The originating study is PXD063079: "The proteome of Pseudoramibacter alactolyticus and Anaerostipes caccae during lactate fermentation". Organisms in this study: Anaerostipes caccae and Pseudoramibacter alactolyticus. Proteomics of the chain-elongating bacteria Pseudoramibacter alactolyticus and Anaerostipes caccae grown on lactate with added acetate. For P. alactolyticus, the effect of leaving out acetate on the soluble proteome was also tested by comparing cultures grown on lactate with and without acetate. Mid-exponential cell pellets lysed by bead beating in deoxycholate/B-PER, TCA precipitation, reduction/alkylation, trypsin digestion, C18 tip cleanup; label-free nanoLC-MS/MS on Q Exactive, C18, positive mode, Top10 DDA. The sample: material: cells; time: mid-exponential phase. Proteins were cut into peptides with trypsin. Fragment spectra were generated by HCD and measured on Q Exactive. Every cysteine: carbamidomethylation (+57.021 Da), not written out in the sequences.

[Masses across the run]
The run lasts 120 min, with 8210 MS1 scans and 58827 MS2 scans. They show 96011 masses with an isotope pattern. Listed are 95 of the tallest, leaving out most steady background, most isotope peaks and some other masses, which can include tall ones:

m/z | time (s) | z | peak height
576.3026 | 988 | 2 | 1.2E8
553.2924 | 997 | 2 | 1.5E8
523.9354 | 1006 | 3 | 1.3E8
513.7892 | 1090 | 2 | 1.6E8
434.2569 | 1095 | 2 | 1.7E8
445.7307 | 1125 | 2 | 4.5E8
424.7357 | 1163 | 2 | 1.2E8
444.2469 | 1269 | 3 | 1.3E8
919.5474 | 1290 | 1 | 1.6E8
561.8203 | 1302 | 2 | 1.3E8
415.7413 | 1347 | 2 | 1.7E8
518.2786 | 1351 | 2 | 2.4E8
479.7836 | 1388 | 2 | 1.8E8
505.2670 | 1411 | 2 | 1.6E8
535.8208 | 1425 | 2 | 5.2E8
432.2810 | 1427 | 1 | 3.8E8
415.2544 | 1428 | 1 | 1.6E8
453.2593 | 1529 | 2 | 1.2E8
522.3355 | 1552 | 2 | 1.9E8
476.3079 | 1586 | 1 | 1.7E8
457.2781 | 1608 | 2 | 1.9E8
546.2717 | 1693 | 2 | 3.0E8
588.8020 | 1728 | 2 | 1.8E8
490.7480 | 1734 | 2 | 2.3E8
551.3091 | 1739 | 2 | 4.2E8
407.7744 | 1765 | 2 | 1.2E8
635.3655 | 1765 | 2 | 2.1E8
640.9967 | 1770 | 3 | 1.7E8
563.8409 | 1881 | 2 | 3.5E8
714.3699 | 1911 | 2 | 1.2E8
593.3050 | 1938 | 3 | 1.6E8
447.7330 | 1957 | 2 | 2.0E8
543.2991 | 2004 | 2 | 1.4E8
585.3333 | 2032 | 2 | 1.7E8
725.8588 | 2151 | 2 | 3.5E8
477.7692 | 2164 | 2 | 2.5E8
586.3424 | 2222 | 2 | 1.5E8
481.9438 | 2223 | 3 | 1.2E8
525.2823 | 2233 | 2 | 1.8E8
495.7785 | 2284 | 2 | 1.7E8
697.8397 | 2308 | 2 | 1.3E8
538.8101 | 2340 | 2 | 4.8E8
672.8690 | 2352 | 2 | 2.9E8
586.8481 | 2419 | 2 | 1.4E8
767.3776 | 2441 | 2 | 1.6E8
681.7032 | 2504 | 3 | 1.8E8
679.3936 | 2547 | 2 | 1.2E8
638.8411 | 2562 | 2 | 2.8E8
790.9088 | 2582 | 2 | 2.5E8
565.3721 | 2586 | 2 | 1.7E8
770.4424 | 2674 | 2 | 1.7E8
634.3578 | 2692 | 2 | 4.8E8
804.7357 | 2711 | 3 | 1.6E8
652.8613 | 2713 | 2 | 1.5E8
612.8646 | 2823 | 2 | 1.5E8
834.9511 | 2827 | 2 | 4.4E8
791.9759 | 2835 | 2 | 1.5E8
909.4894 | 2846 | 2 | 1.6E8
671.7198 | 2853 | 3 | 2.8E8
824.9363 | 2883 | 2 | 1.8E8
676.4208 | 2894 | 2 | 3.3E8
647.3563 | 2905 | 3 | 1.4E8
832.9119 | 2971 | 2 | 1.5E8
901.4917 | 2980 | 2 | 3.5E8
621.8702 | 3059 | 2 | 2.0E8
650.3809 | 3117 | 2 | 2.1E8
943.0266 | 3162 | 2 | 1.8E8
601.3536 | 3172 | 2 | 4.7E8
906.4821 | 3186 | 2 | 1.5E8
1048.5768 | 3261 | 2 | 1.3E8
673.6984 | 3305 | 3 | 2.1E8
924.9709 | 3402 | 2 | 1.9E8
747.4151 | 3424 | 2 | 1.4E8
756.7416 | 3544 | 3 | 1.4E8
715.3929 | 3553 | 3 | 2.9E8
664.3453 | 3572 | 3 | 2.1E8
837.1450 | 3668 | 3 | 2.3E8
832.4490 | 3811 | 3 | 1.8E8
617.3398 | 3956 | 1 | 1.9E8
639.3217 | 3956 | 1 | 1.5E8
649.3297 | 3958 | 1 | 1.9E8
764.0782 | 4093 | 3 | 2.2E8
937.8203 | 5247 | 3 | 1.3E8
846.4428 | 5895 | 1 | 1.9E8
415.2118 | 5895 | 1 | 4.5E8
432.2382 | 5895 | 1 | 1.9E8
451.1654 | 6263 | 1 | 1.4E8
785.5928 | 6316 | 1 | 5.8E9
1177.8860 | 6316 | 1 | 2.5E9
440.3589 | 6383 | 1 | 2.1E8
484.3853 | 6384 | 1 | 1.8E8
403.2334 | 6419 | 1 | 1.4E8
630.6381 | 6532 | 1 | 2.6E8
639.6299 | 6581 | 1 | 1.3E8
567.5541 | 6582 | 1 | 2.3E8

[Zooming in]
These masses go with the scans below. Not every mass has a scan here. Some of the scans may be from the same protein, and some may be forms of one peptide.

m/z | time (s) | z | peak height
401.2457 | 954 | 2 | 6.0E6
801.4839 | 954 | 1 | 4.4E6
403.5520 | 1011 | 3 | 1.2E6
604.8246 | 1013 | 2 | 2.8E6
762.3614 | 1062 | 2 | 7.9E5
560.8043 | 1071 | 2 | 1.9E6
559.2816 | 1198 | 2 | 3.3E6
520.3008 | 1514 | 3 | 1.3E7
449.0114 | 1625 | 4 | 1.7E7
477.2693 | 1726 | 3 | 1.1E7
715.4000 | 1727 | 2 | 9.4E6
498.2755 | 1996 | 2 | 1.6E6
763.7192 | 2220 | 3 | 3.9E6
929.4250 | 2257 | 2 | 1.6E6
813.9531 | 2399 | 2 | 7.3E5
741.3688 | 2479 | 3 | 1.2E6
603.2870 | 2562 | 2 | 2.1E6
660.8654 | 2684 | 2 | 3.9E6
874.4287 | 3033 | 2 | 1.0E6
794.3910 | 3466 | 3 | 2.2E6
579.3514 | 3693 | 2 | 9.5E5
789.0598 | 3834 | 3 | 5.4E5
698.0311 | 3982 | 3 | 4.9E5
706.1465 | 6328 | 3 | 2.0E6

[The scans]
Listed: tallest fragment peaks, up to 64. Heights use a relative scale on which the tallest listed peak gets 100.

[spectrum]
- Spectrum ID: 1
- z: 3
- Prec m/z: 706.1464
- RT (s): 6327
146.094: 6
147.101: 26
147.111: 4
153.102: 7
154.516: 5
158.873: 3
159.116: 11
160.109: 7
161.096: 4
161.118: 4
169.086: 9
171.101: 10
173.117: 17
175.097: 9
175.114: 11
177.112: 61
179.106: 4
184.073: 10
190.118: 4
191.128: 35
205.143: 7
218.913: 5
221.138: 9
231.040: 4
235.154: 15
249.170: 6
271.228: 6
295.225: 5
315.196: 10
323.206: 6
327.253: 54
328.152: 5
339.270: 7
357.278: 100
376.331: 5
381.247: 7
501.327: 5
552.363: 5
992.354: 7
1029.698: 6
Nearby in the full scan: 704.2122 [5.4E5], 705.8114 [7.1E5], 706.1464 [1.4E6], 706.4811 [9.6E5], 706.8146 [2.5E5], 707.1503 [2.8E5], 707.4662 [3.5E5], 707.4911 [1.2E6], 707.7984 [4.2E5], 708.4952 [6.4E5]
Candidates, best first: none found

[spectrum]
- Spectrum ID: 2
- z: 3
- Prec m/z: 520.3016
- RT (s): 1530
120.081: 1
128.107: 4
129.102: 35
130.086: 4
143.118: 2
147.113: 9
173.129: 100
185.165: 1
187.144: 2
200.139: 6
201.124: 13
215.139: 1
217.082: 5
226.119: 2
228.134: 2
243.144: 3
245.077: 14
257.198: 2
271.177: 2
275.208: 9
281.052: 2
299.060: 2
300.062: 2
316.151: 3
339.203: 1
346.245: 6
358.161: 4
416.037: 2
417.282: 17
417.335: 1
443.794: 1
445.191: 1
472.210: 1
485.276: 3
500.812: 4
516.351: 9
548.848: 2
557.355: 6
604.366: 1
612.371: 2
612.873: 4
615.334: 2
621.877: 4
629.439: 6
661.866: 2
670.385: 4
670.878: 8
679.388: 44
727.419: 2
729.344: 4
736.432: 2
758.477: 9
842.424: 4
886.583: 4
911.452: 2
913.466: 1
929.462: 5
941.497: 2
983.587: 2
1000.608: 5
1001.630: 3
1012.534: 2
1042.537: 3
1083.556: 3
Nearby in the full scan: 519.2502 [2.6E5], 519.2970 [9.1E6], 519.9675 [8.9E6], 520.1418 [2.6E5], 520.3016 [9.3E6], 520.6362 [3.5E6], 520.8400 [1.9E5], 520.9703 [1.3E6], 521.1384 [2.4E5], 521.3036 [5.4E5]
Candidates, best first: {"SIDELNKELVAAKK as its M+1 isotope": "high, 99%"}
Peaks accounted for:
| m/z | ion |
|---|---|
| 129.102 | y(1)-H2O |
| 130.086 | y(1)-NH3 |
| 147.113 | y(1) |
| 173.129 | a(2) |
| 200.139 | AK internal |
| 201.124 | b(2) |
| 217.082 | DE-CO internal |
| 228.134 | LN internal |
| 243.144 | NK internal |
| 245.077 | DE internal |
| 257.198 | y(2)-H2O |
| 271.177 | AAK internal |
| 275.208 | y(2) |
| 316.151 | b(3) |
| 346.245 | y(3) |
| 358.161 | IDE internal |
| 417.282 | y(4) |
| 443.794 | y(8)++ |
| 445.191 | b(4) |
| 485.276 | ELNK internal |
| 500.812 | y(9)++ |
| 516.351 | y(5) |
| 557.355 | y(10)++ |
| 612.873 | y(11)-H2O++ |
| 621.877 | y(11)++ |
| 629.439 | y(6) |
| 670.385 | y(12)-H2O++ |
| 670.878 | y(12)-NH3++ |
| 679.388 | y(12)++ |
| 727.419 | y(13)-NH3++ |
| 758.477 | y(7) |
| 886.583 | y(8) |
| 911.452 | b(8)-H2O |
| 929.462 | b(8) |
| 983.587 | y(9)-NH3 |
| 1000.608 | y(9) |
| 1042.537 | b(9) |

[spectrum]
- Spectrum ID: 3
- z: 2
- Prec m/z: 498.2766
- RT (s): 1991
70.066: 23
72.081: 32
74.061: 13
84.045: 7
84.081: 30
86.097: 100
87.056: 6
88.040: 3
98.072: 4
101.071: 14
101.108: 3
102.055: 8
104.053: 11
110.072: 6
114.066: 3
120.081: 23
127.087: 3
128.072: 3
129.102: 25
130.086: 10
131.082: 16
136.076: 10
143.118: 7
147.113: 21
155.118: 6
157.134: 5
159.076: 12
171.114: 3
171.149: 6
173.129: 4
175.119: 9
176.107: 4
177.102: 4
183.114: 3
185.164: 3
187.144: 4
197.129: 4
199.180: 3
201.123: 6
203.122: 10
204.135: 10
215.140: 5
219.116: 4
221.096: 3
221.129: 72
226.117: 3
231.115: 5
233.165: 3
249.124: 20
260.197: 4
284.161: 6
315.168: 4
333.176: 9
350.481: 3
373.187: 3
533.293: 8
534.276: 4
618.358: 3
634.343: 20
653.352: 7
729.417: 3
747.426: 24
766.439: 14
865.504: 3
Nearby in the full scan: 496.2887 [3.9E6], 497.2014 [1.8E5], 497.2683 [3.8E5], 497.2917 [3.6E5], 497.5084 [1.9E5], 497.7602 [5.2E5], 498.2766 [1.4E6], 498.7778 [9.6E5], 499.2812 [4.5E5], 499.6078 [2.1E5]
Candidates, best first: {"TFLTSIEGK": "high, 99%"}
Peaks accounted for:
| m/z | ion |
|---|---|
| 74.061 | a(1) |
| 84.045 | imm(E-H2O) |
| 84.081 | imm(K-NH3) |
| 86.097 | imm(L/I) |
| 101.108 | imm(K) |
| 102.055 | imm(E) |
| 120.081 | imm(F) |
| 129.102 | y(1)-H2O |
| 130.086 | y(1)-NH3 |
| 147.113 | y(1) |
| 173.129 | SI-CO internal |
| 183.114 | SI-H2O internal |
| 187.144 | LT-CO internal |
| 197.129 | LT-H2O internal |
| 201.123 | SI internal |
| 204.135 | y(2) |
| 215.140 | LT internal |
| 221.129 | a(2) |
| 231.115 | b(2)-H2O |
| 249.124 | b(2) |
| 315.168 | y(3)-H2O |
| 333.176 | y(3) |
| 533.293 | y(5) |
| 634.343 | y(6) |
| 729.417 | y(7)-H2O |
| 747.426 | y(7) |

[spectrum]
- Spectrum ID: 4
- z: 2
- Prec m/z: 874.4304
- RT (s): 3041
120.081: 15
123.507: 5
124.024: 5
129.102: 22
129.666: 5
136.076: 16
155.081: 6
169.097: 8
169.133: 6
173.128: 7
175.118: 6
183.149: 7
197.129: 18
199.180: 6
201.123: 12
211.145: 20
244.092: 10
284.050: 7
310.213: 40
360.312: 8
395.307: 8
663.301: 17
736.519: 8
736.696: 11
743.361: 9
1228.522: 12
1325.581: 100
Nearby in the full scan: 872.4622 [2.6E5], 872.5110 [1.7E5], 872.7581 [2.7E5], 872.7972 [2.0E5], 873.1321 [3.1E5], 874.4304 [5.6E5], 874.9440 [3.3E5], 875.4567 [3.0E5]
Candidates, best first: {"IPVIPGFNDSFEDAAR": "medium, 75%"}
Peaks accounted for:
| m/z | ion |
|---|---|
| 120.081 | imm(F) |
| 155.081 | PG internal |
| 169.133 | PV-CO internal |
| 175.118 | y(1) |
| 183.149 | a(2) |
| 197.129 | PV internal |
| 211.145 | b(2) |
| 310.213 | b(3) |
| 663.301 | y(12)++ |
| 1228.522 | y(11) |
| 1325.581 | y(12) |

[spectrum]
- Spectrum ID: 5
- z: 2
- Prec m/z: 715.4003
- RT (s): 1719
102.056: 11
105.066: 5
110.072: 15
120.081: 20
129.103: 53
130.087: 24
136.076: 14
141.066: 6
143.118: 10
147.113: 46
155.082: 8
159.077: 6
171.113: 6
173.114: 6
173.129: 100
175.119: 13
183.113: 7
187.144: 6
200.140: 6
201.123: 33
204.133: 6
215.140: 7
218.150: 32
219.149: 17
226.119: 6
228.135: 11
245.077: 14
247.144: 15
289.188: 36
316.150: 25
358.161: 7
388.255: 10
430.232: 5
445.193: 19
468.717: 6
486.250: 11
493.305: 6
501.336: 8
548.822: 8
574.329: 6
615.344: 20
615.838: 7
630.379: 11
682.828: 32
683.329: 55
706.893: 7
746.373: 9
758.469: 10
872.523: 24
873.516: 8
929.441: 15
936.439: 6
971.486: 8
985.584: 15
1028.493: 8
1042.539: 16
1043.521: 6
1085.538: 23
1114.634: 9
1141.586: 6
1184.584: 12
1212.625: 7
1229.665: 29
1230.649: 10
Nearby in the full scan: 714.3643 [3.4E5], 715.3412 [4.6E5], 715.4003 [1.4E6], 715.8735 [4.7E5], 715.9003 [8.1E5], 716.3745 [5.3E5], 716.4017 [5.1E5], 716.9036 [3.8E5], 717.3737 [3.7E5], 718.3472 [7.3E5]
Candidates, best first: {"SIDELNKELVAAK": "high, 99%"}
Peaks accounted for:
| m/z | ion |
|---|---|
| 102.056 | imm(E) |
| 129.103 | y(1)-H2O |
| 130.087 | y(1)-NH3 |
| 143.118 | VA-CO internal |
| 147.113 | y(1) |
| 171.113 | VA internal |
| 173.129 | a(2) |
| 183.113 | b(2)-H2O |
| 200.140 | y(2)-H2O |
| 201.123 | b(2) |
| 218.150 | y(2) |
| 228.135 | LN internal |
| 245.077 | DE internal |
| 289.188 | y(3) |
| 316.150 | b(3) |
| 358.161 | IDE internal |
| 388.255 | y(4) |
| 445.193 | b(4) |
| 493.305 | y(9)++ |
| 501.336 | y(5) |
| 548.822 | y(10)-H2O++ |
| 615.344 | y(11)++ |
| 630.379 | y(6) |
| 706.893 | precursor-NH3++ |
| 758.469 | y(7) |
| 872.523 | y(8) |
| 929.441 | b(8) |
| 985.584 | y(9) |
| 1042.539 | b(9) |
| 1114.634 | y(10) |
| 1212.625 | b(11) |
| 1229.665 | y(11) |

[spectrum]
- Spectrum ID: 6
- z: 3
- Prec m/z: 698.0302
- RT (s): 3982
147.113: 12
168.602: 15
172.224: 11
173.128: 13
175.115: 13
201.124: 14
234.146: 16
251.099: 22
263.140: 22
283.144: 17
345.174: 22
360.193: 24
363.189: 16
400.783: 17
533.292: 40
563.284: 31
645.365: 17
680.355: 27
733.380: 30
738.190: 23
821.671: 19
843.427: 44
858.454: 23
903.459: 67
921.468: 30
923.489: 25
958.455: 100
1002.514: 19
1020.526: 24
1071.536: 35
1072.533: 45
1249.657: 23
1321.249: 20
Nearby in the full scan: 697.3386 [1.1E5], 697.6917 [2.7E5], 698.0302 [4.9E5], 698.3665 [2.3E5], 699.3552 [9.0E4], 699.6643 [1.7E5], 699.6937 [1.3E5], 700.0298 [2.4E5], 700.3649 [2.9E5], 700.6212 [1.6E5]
Candidates, best first: unassigned

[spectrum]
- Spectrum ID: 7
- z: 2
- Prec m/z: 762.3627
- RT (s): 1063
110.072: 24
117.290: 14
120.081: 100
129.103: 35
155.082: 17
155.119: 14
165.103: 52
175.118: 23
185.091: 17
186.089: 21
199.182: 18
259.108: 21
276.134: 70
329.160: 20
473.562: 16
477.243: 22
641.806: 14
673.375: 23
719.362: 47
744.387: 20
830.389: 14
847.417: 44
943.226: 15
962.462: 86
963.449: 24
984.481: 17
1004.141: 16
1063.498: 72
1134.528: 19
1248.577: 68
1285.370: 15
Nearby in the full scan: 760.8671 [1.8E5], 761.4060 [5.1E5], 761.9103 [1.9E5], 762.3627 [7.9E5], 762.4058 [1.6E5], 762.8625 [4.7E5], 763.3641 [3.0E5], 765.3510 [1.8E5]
Candidates, best first: {"FQNATN[Deamidated]QLENTSR": "high, 98%"}
Peaks accounted for:
| m/z | ion |
|---|---|
| 120.081 | imm(F) |
| 175.118 | y(1) |
| 259.108 | b(2)-NH3 |
| 276.134 | b(2) |
| 477.243 | y(4) |
| 719.362 | y(6) |
| 830.389 | y(7)-NH3 |
| 847.417 | y(7) |
| 962.462 | y(8) |
| 1063.498 | y(9) |
| 1134.528 | y(10) |
| 1248.577 | y(11) |

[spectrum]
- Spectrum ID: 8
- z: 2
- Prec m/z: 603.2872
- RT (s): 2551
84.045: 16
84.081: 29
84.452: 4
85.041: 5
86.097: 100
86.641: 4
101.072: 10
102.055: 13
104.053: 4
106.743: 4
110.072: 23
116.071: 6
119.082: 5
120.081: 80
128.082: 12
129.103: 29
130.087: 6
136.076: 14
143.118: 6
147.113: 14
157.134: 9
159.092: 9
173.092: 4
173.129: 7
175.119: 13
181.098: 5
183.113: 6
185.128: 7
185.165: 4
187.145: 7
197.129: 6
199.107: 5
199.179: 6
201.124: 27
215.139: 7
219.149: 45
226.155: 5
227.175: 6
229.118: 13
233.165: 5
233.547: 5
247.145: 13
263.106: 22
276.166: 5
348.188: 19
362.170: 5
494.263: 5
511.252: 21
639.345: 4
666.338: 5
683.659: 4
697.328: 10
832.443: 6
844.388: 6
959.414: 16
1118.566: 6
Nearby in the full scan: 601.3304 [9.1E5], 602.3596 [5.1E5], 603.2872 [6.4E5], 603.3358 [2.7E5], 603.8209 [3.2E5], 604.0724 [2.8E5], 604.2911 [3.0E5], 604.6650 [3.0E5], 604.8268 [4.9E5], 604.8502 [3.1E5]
Candidates, best first: {"FVDFWYGGSK": "high, 99%"}
Peaks accounted for:
| m/z | ion |
|---|---|
| 84.081 | imm(K-NH3) |
| 120.081 | imm(F) |
| 129.103 | y(1)-H2O |
| 130.087 | y(1)-NH3 |
| 136.076 | imm(Y) |
| 147.113 | y(1) |
| 159.092 | imm(W) |
| 219.149 | a(2) |
| 247.145 | b(2) |
| 348.188 | y(4) |
| 362.170 | b(3) |
| 511.252 | y(5) |
| 697.328 | y(6) |
| 844.388 | y(7) |
| 959.414 | y(8) |

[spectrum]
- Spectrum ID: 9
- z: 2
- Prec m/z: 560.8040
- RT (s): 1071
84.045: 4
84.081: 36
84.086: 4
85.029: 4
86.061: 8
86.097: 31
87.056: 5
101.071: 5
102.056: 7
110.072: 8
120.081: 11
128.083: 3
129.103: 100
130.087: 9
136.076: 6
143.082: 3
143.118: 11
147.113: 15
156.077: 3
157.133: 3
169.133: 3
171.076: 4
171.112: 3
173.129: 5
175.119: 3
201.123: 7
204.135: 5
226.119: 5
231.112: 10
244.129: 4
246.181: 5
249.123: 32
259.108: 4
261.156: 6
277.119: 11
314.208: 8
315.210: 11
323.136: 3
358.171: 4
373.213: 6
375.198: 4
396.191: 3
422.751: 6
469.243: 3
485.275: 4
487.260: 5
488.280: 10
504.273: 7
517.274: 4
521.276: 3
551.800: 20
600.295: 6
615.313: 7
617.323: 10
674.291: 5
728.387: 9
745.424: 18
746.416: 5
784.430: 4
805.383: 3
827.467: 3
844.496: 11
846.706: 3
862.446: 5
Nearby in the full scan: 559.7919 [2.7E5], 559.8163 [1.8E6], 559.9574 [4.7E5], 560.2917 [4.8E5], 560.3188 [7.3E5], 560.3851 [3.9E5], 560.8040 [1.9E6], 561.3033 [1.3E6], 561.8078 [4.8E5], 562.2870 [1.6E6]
Candidates, best first: {"EFVKELNNK": "high, 99%"}
Peaks accounted for:
| m/z | ion |
|---|---|
| 84.045 | imm(E-H2O) |
| 84.081 | imm(K-NH3) |
| 86.097 | imm(L/I) |
| 87.056 | imm(N) |
| 102.056 | a(1) |
| 120.081 | imm(F) |
| 129.103 | y(1)-H2O |
| 130.087 | y(1)-NH3 |
| 147.113 | y(1) |
| 244.129 | y(2)-NH3 |
| 249.123 | a(2) |
| 259.108 | b(2)-H2O |
| 261.156 | y(2) |
| 277.119 | b(2) |
| 358.171 | b(3)-H2O |
| 373.213 | y(6)++ |
| 375.198 | y(3) |
| 422.751 | y(7)++ |
| 485.275 | KELN internal |
| 487.260 | b(4)-NH3 |
| 488.280 | y(4) |
| 504.273 | b(4) |
| 551.800 | precursor-H2O++ |
| 600.295 | y(5)-NH3 |
| 615.313 | b(5)-H2O |
| 617.323 | y(5) |
| 728.387 | b(6)-H2O |
| 745.424 | y(6) |
| 746.416 | b(6) |
| 827.467 | y(7)-NH3 |
| 844.496 | y(7) |

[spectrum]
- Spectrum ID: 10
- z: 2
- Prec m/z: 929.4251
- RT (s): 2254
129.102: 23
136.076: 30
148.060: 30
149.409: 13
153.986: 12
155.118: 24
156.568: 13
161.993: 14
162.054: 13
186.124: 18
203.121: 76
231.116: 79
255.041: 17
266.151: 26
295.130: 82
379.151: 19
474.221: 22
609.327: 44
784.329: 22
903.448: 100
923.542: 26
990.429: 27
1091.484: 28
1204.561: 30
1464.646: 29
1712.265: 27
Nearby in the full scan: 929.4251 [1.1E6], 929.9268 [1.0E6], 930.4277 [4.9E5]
Candidates, best first: {"VMYDCTGKPPATIEFE": "fairly high, 90%"}
Peaks accounted for:
| m/z | ion |
|---|---|
| 136.076 | imm(Y) |
| 148.060 | y(1) |
| 186.124 | GK internal |
| 203.121 | a(2) |
| 231.116 | b(2) |
| 266.151 | PPA internal |
| 295.130 | y(2) |
| 609.327 | PPATIE internal |
| 903.448 | y(8) |
| 1464.646 | y(13) |

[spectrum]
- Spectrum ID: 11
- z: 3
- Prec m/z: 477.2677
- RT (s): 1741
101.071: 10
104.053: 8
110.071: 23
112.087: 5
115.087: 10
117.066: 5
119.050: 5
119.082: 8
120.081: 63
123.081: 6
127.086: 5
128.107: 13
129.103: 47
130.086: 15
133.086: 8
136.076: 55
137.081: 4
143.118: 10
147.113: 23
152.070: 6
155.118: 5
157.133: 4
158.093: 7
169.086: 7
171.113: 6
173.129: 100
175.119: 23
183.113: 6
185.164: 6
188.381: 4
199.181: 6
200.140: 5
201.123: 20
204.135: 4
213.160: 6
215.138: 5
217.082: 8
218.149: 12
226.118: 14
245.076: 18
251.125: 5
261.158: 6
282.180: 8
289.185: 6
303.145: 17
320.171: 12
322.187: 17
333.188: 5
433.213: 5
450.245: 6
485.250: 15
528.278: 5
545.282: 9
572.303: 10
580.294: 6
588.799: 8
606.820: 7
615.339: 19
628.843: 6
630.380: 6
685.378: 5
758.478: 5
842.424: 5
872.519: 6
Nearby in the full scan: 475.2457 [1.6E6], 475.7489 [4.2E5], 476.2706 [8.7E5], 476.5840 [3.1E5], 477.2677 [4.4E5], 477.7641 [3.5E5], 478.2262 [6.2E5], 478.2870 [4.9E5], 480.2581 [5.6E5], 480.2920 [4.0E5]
Same neutral mass as scan 5, in a different charge state and at about the same time. Shared peaks include that scan's b(2), y(1), y(2), y(3), y(6), y(7), y(8) and y(11)++.
Candidates, best first: {"SIDELNKELVAAK": "high, 99%"}
Peaks accounted for:
| m/z | ion |
|---|---|
| 129.103 | y(1)-H2O |
| 130.086 | y(1)-NH3 |
| 147.113 | y(1) |
| 173.129 | a(2) |
| 183.113 | b(2)-H2O |
| 200.140 | y(2)-H2O |
| 201.123 | b(2) |
| 218.149 | y(2) |
| 289.185 | y(3) |
| 606.820 | b(11)++ |
| 615.339 | y(11)++ |
| 630.380 | y(6) |
| 758.478 | y(7) |
| 872.519 | y(8) |

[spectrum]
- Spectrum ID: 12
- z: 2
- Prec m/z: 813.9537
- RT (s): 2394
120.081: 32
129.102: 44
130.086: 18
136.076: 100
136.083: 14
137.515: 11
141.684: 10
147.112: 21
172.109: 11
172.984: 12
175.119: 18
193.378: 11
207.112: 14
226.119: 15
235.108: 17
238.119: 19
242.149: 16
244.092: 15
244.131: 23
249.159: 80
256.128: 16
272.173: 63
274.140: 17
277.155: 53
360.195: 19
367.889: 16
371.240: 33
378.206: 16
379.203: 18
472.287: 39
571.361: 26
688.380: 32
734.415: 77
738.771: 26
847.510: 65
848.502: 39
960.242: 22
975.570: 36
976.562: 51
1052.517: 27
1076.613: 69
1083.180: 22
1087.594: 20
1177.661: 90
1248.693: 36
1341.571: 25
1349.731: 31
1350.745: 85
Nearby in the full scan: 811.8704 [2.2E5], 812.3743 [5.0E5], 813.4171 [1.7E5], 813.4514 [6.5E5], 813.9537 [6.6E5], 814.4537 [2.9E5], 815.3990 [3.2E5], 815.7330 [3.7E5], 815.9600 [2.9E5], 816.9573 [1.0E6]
Candidates, best first: {"LYTATTQLYVTVPR as its M+1 isotope": "high, 99%"}
Peaks accounted for:
| m/z | ion |
|---|---|
| 136.076 | imm(Y) |
| 175.119 | y(1) |
| 242.149 | QL internal |
| 249.159 | a(2) |
| 256.128 | TAT-H2O internal |
| 272.173 | y(2) |
| 274.140 | TAT internal |
| 277.155 | b(2) |
| 360.195 | b(3)-H2O |
| 371.240 | y(3) |
| 378.206 | b(3) |
| 472.287 | y(4) |
| 571.361 | y(5) |
| 734.415 | y(6) |
| 847.510 | y(7) |
| 975.570 | y(8) |
| 1076.613 | y(9) |
| 1177.661 | y(10) |
| 1248.693 | y(11) |
| 1349.731 | y(12) |
| 1350.745 | y(12) 13C |

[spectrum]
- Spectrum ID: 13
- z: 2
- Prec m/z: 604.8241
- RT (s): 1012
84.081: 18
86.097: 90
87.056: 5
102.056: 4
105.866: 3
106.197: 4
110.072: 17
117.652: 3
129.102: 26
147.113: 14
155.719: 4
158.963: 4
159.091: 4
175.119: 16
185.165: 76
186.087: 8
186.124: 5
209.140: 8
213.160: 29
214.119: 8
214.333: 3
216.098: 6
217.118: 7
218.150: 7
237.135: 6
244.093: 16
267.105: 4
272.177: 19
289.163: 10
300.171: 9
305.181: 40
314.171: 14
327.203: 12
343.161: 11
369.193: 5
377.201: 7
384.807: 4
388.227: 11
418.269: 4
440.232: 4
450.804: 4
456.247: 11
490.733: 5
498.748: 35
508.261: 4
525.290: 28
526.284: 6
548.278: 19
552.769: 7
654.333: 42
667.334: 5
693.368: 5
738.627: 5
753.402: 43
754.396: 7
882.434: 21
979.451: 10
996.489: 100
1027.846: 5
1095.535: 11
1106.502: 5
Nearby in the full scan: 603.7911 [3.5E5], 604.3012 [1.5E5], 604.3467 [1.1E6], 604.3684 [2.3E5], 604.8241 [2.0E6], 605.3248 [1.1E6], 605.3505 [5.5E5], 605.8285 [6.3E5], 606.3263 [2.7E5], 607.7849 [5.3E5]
Candidates, best first: {"IVNEVEHVNR": "high, 99%"}
Peaks accounted for:
| m/z | ion |
|---|---|
| 86.097 | imm(L/I) |
| 87.056 | imm(N) |
| 102.056 | imm(E) |
| 110.072 | imm(H) |
| 175.119 | y(1) |
| 185.165 | a(2) |
| 186.124 | VN-CO internal |
| 209.140 | HV-CO internal |
| 213.160 | b(2) |
| 214.119 | VN internal |
| 216.098 | NE-CO internal |
| 237.135 | HV internal |
| 244.093 | NE internal |
| 289.163 | y(2) |
| 327.203 | b(3) |
| 343.161 | VNE internal |
| 377.201 | y(6)++ |
| 388.227 | y(3) |
| 456.247 | b(4) |
| 498.748 | y(8)++ |
| 508.261 | y(4)-NH3 |
| 525.290 | y(4) |
| 548.278 | y(9)++ |
| 654.333 | y(5) |
| 667.334 | b(6)-NH3 |
| 753.402 | y(6) |
| 996.489 | y(8) |

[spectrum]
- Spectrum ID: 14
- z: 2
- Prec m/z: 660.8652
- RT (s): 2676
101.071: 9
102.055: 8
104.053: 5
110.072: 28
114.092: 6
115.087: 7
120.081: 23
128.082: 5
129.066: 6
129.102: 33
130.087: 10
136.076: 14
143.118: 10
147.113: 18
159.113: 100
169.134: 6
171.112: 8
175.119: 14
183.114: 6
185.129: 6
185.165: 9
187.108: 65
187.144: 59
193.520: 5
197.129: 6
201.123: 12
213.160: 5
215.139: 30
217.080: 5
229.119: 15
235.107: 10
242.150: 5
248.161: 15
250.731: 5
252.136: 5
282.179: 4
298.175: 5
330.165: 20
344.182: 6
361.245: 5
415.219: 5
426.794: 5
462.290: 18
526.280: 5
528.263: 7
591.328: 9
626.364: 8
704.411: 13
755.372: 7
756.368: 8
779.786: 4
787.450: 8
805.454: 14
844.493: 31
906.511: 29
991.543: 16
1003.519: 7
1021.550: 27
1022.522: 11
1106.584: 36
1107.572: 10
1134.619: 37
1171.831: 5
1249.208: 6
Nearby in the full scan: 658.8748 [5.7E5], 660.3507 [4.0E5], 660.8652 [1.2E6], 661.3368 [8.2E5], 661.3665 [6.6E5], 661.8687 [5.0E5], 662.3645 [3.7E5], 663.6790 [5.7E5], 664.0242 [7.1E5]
Candidates, best first: {"SVLDTTIETITK": "high, 99%"}
Peaks accounted for:
| m/z | ion |
|---|---|
| 102.055 | imm(E) |
| 129.102 | y(1)-H2O |
| 130.087 | y(1)-NH3 |
| 147.113 | y(1) |
| 159.113 | a(2) |
| 185.165 | VL-CO internal |
| 187.108 | b(2) |
| 187.144 | TI-CO internal |
| 197.129 | TI-H2O internal |
| 201.123 | LD-CO internal |
| 213.160 | VL internal |
| 215.139 | TI internal |
| 217.080 | DT internal |
| 229.119 | LD internal |
| 248.161 | y(2) |
| 282.179 | b(3)-H2O |
| 330.165 | LDT internal |
| 344.182 | TIE internal |
| 361.245 | y(3) |
| 415.219 | b(4) |
| 462.290 | y(4) |
| 591.328 | y(5) |
| 704.411 | y(6) |
| 787.450 | y(7)-H2O |
| 805.454 | y(7) |
| 906.511 | y(8) |
| 1003.519 | y(9)-H2O |
| 1021.550 | y(9) |
| 1134.619 | y(10) |

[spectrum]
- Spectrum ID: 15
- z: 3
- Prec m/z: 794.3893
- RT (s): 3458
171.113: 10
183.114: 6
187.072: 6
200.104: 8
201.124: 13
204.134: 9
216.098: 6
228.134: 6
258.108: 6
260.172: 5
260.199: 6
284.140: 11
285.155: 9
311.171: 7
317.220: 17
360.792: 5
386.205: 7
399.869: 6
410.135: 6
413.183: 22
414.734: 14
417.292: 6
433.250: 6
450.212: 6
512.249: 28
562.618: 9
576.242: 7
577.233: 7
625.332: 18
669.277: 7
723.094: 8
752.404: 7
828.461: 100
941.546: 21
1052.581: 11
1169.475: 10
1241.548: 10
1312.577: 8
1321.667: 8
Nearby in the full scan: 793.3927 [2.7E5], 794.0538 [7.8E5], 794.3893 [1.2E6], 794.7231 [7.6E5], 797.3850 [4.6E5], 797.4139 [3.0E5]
Candidates, best first: {"AVNTSDFM[Oxidation]TADAAQIPWEVLGK as its M+1 isotope": "fairly high, 90%"}
Peaks accounted for:
| m/z | ion |
|---|---|
| 171.113 | b(2) |
| 187.072 | AD internal |
| 200.104 | AQ internal |
| 204.134 | y(2) |
| 216.098 | NT internal |
| 258.108 | ADA internal |
| 284.140 | PW internal |
| 285.155 | b(3) |
| 317.220 | y(3) |
| 386.205 | b(4) |
| 410.135 | DFM[Oxidation] internal |
| 413.183 | PWE internal |
| 414.734 | y(7)++ |
| 512.249 | PWEV internal |
| 625.332 | PWEVL internal |
| 828.461 | y(7) |
| 941.546 | y(8) |
| 1052.581 | y(9)-NH3 |
| 1169.475 | b(11) |

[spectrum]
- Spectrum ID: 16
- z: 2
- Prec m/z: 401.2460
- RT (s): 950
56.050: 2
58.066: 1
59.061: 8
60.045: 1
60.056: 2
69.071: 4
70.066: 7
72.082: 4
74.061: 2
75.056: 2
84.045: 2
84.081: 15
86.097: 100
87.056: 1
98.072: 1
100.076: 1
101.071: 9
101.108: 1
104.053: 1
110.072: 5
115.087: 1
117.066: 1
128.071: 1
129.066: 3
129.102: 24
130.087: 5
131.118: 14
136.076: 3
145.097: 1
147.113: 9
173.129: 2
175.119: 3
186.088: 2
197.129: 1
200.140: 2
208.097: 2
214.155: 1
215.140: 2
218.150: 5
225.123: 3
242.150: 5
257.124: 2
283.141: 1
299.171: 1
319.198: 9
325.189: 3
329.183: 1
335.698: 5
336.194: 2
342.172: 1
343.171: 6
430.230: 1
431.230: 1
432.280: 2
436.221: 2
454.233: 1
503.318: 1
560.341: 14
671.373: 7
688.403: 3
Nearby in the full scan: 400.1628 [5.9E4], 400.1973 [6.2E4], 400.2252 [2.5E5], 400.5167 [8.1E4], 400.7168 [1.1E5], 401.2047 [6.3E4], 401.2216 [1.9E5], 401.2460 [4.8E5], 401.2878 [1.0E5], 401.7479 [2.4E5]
Candidates, best first: {"IQGAITAK": "high, 99%"}
Peaks accounted for:
| m/z | ion |
|---|---|
| 74.061 | imm(T) |
| 84.045 | imm(Q-NH3) |
| 84.081 | imm(K-NH3) |
| 86.097 | imm(L/I) |
| 101.071 | imm(Q) |
| 101.108 | imm(K) |
| 129.066 | GA internal |
| 129.102 | y(1)-H2O |
| 130.087 | y(1)-NH3 |
| 147.113 | y(1) |
| 186.088 | QG internal |
| 197.129 | IT-H2O internal |
| 200.140 | y(2)-H2O |
| 214.155 | a(2) |
| 215.140 | IT internal |
| 218.150 | y(2) |
| 225.123 | b(2)-NH3 |
| 242.150 | b(2) |
| 257.124 | QGA internal |
| 299.171 | b(3) |
| 319.198 | y(3) |
| 335.698 | y(7)-H2O++ |
| 336.194 | y(7)-NH3++ |
| 432.280 | y(4) |
| 503.318 | y(5) |
| 560.341 | y(6) |
| 671.373 | y(7)-NH3 |
| 688.403 | y(7) |

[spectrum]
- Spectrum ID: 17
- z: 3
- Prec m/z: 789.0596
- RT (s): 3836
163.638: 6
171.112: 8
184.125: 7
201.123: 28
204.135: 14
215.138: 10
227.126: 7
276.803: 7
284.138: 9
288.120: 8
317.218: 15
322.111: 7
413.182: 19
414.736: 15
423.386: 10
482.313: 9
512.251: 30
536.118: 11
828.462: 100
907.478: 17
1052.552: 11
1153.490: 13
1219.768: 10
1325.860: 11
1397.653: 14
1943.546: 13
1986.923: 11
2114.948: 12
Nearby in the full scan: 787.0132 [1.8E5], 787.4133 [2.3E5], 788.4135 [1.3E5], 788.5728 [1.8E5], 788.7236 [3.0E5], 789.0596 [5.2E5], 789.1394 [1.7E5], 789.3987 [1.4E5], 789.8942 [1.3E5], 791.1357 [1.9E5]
Candidates, best first: {"AVNTSDFMTADAAQIPWEVLGK as its M+1 isotope": "low, 60%"}
Peaks accounted for:
| m/z | ion |
|---|---|
| 171.112 | b(2) |
| 204.135 | y(2) |
| 288.120 | TAD internal |
| 317.218 | y(3) |
| 413.182 | PWE internal |
| 414.736 | y(7)++ |
| 512.251 | PWEV internal |
| 828.462 | y(7) |
| 1153.490 | b(11) |

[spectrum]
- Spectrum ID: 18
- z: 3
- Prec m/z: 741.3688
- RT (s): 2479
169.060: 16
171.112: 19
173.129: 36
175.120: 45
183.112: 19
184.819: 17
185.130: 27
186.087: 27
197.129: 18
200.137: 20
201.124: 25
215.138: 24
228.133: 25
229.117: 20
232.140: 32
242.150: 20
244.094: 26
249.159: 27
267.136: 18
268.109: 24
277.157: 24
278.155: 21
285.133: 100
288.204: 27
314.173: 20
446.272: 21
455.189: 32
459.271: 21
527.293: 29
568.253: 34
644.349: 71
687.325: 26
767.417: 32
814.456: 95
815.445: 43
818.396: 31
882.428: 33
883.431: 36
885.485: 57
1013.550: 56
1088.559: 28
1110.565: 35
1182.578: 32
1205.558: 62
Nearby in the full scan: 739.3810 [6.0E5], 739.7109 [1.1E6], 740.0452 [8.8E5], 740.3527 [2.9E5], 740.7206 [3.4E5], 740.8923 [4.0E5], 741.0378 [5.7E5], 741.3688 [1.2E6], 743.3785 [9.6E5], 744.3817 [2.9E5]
Candidates, best first: {"FHTVAAAAFVGEHSFSDTLGR as its M+2 isotope": "fairly high, 90%"}
Peaks accounted for:
| m/z | ion |
|---|---|
| 175.120 | y(1) |
| 232.140 | y(2) |
| 242.150 | VAA internal |
| 285.133 | b(2) |
| 446.272 | y(4) |
| 882.428 | y(8) |
| 883.431 | y(8) 13C |
| 1205.558 | y(11) |

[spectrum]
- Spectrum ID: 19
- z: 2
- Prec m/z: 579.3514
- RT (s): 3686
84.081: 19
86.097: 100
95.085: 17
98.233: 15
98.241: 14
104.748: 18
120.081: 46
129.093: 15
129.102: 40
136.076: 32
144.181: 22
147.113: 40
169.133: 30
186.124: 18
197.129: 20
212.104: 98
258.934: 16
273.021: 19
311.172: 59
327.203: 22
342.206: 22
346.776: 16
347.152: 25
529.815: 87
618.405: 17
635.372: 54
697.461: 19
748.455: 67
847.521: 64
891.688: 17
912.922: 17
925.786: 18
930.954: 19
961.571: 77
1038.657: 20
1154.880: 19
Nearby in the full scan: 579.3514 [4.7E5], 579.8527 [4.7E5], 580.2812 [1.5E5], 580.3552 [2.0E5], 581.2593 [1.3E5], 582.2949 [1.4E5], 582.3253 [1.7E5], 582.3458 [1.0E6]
Candidates, best first: {"VPNVLLDFLK": "high, 99%"}
Peaks accounted for:
| m/z | ion |
|---|---|
| 84.081 | imm(K-NH3) |
| 86.097 | imm(L/I) |
| 120.081 | imm(F) |
| 129.102 | y(1)-H2O |
| 147.113 | y(1) |
| 169.133 | a(2) |
| 197.129 | b(2) |
| 212.104 | PN internal |
| 311.172 | b(3) |
| 327.203 | NVL internal |
| 529.815 | y(9)++ |
| 618.405 | b(6)-H2O |
| 635.372 | y(5) |
| 748.455 | y(6) |
| 847.521 | y(7) |
| 961.571 | y(8) |

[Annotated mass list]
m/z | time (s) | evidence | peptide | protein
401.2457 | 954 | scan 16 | IQGAITAK | rpmC
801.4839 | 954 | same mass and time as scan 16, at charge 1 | IQGAITAK | rpmC
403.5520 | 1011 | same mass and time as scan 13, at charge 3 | IVNEVEHVNR | guaA
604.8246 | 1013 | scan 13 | IVNEVEHVNR | guaA
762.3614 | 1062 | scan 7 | FQNATN[Deamidated]QLENTSR | rpmC
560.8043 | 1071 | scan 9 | EFVKELNNK | rpmC
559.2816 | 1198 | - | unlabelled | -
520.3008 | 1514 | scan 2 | SIDELNKELVAAKK as its M+1 isotope | rpmC
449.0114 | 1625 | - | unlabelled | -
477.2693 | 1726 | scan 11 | SIDELNKELVAAK | rpmC
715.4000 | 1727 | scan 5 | SIDELNKELVAAK | rpmC
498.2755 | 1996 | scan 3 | TFLTSIEGK | Transcriptional regulator, BlaI/MecI/CopY family (B0MDE7)
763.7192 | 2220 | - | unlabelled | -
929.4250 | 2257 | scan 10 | VMYDCTGKPPATIEFE | guaA
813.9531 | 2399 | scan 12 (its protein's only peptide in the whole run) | LYTATTQLYVTVPR as its M+1 isotope | Chain length determinant protein (B0M9A9) (rests on one peptide)
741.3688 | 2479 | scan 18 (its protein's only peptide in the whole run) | FHTVAAAAFVGEHSFSDTLGR as its M+2 isotope | 4Fe-4S binding domain protein (B0MFS4) (rests on one peptide)
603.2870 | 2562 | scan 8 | FVDFWYGGSK | Transcriptional regulator, BlaI/MecI/CopY family (B0MDE7)
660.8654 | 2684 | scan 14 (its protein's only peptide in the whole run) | SVLDTTIETITK | Chain length determinant protein (B0M9A9) (rests on one peptide)
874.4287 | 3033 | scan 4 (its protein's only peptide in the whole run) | IPVIPGFNDSFEDAAR (uncertain) | Glycyl-radical enzyme activating protein family protein (B0MDH9), if the peptide is right (rests on one peptide)
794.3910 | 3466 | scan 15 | AVNTSDFM[Oxidation]TADAAQIPWEVLGK as its M+1 isotope | guaA
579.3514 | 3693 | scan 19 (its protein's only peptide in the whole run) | VPNVLLDFLK | 4Fe-4S binding domain protein (B0MFS4) (rests on one peptide)
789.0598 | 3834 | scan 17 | AVNTSDFMTADAAQIPWEVLGK as its M+1 isotope (uncertain) | guaA, if the peptide is right
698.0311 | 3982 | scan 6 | unlabelled | -
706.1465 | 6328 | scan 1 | unlabelled | -

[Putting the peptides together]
- Scans 2, 5, 7, 9, 11 and 16: 5 peptides of Large ribosomal subunit protein uL29 (rpmC, B0MGU5, Anaerostipes caccae). These scans cover residues 5-27, 34-46 and 57-64 of its 67 residues.
- Scans 3 and 8: 2 peptides of Transcriptional regulator, BlaI/MecI/CopY family (ANACAC_01590, B0MDE7, Anaerostipes caccae). These scans cover residues 48-56 and 87-96 of its 125 residues.
- Scans 10, 13 and 15: 3 peptides of GMP synthase [glutamine-hydrolyzing] (guaA, B0MFA5, Anaerostipes caccae). These scans cover residues 462-483 and 488-513 of its 513 residues. Scan 17 may belong here too.
- Scans 12 and 14: 2 peptides of Chain length determinant protein (ANACAC_00211, B0M9A9, Anaerostipes caccae). These scans cover residues 47-60 and 135-146 of its 201 residues.
- Scans 18 and 19: 2 peptides of 4Fe-4S binding domain protein (ANACAC_02174, B0MFS4, Anaerostipes caccae). These scans cover residues 70-79 and 116-136 of its 276 residues.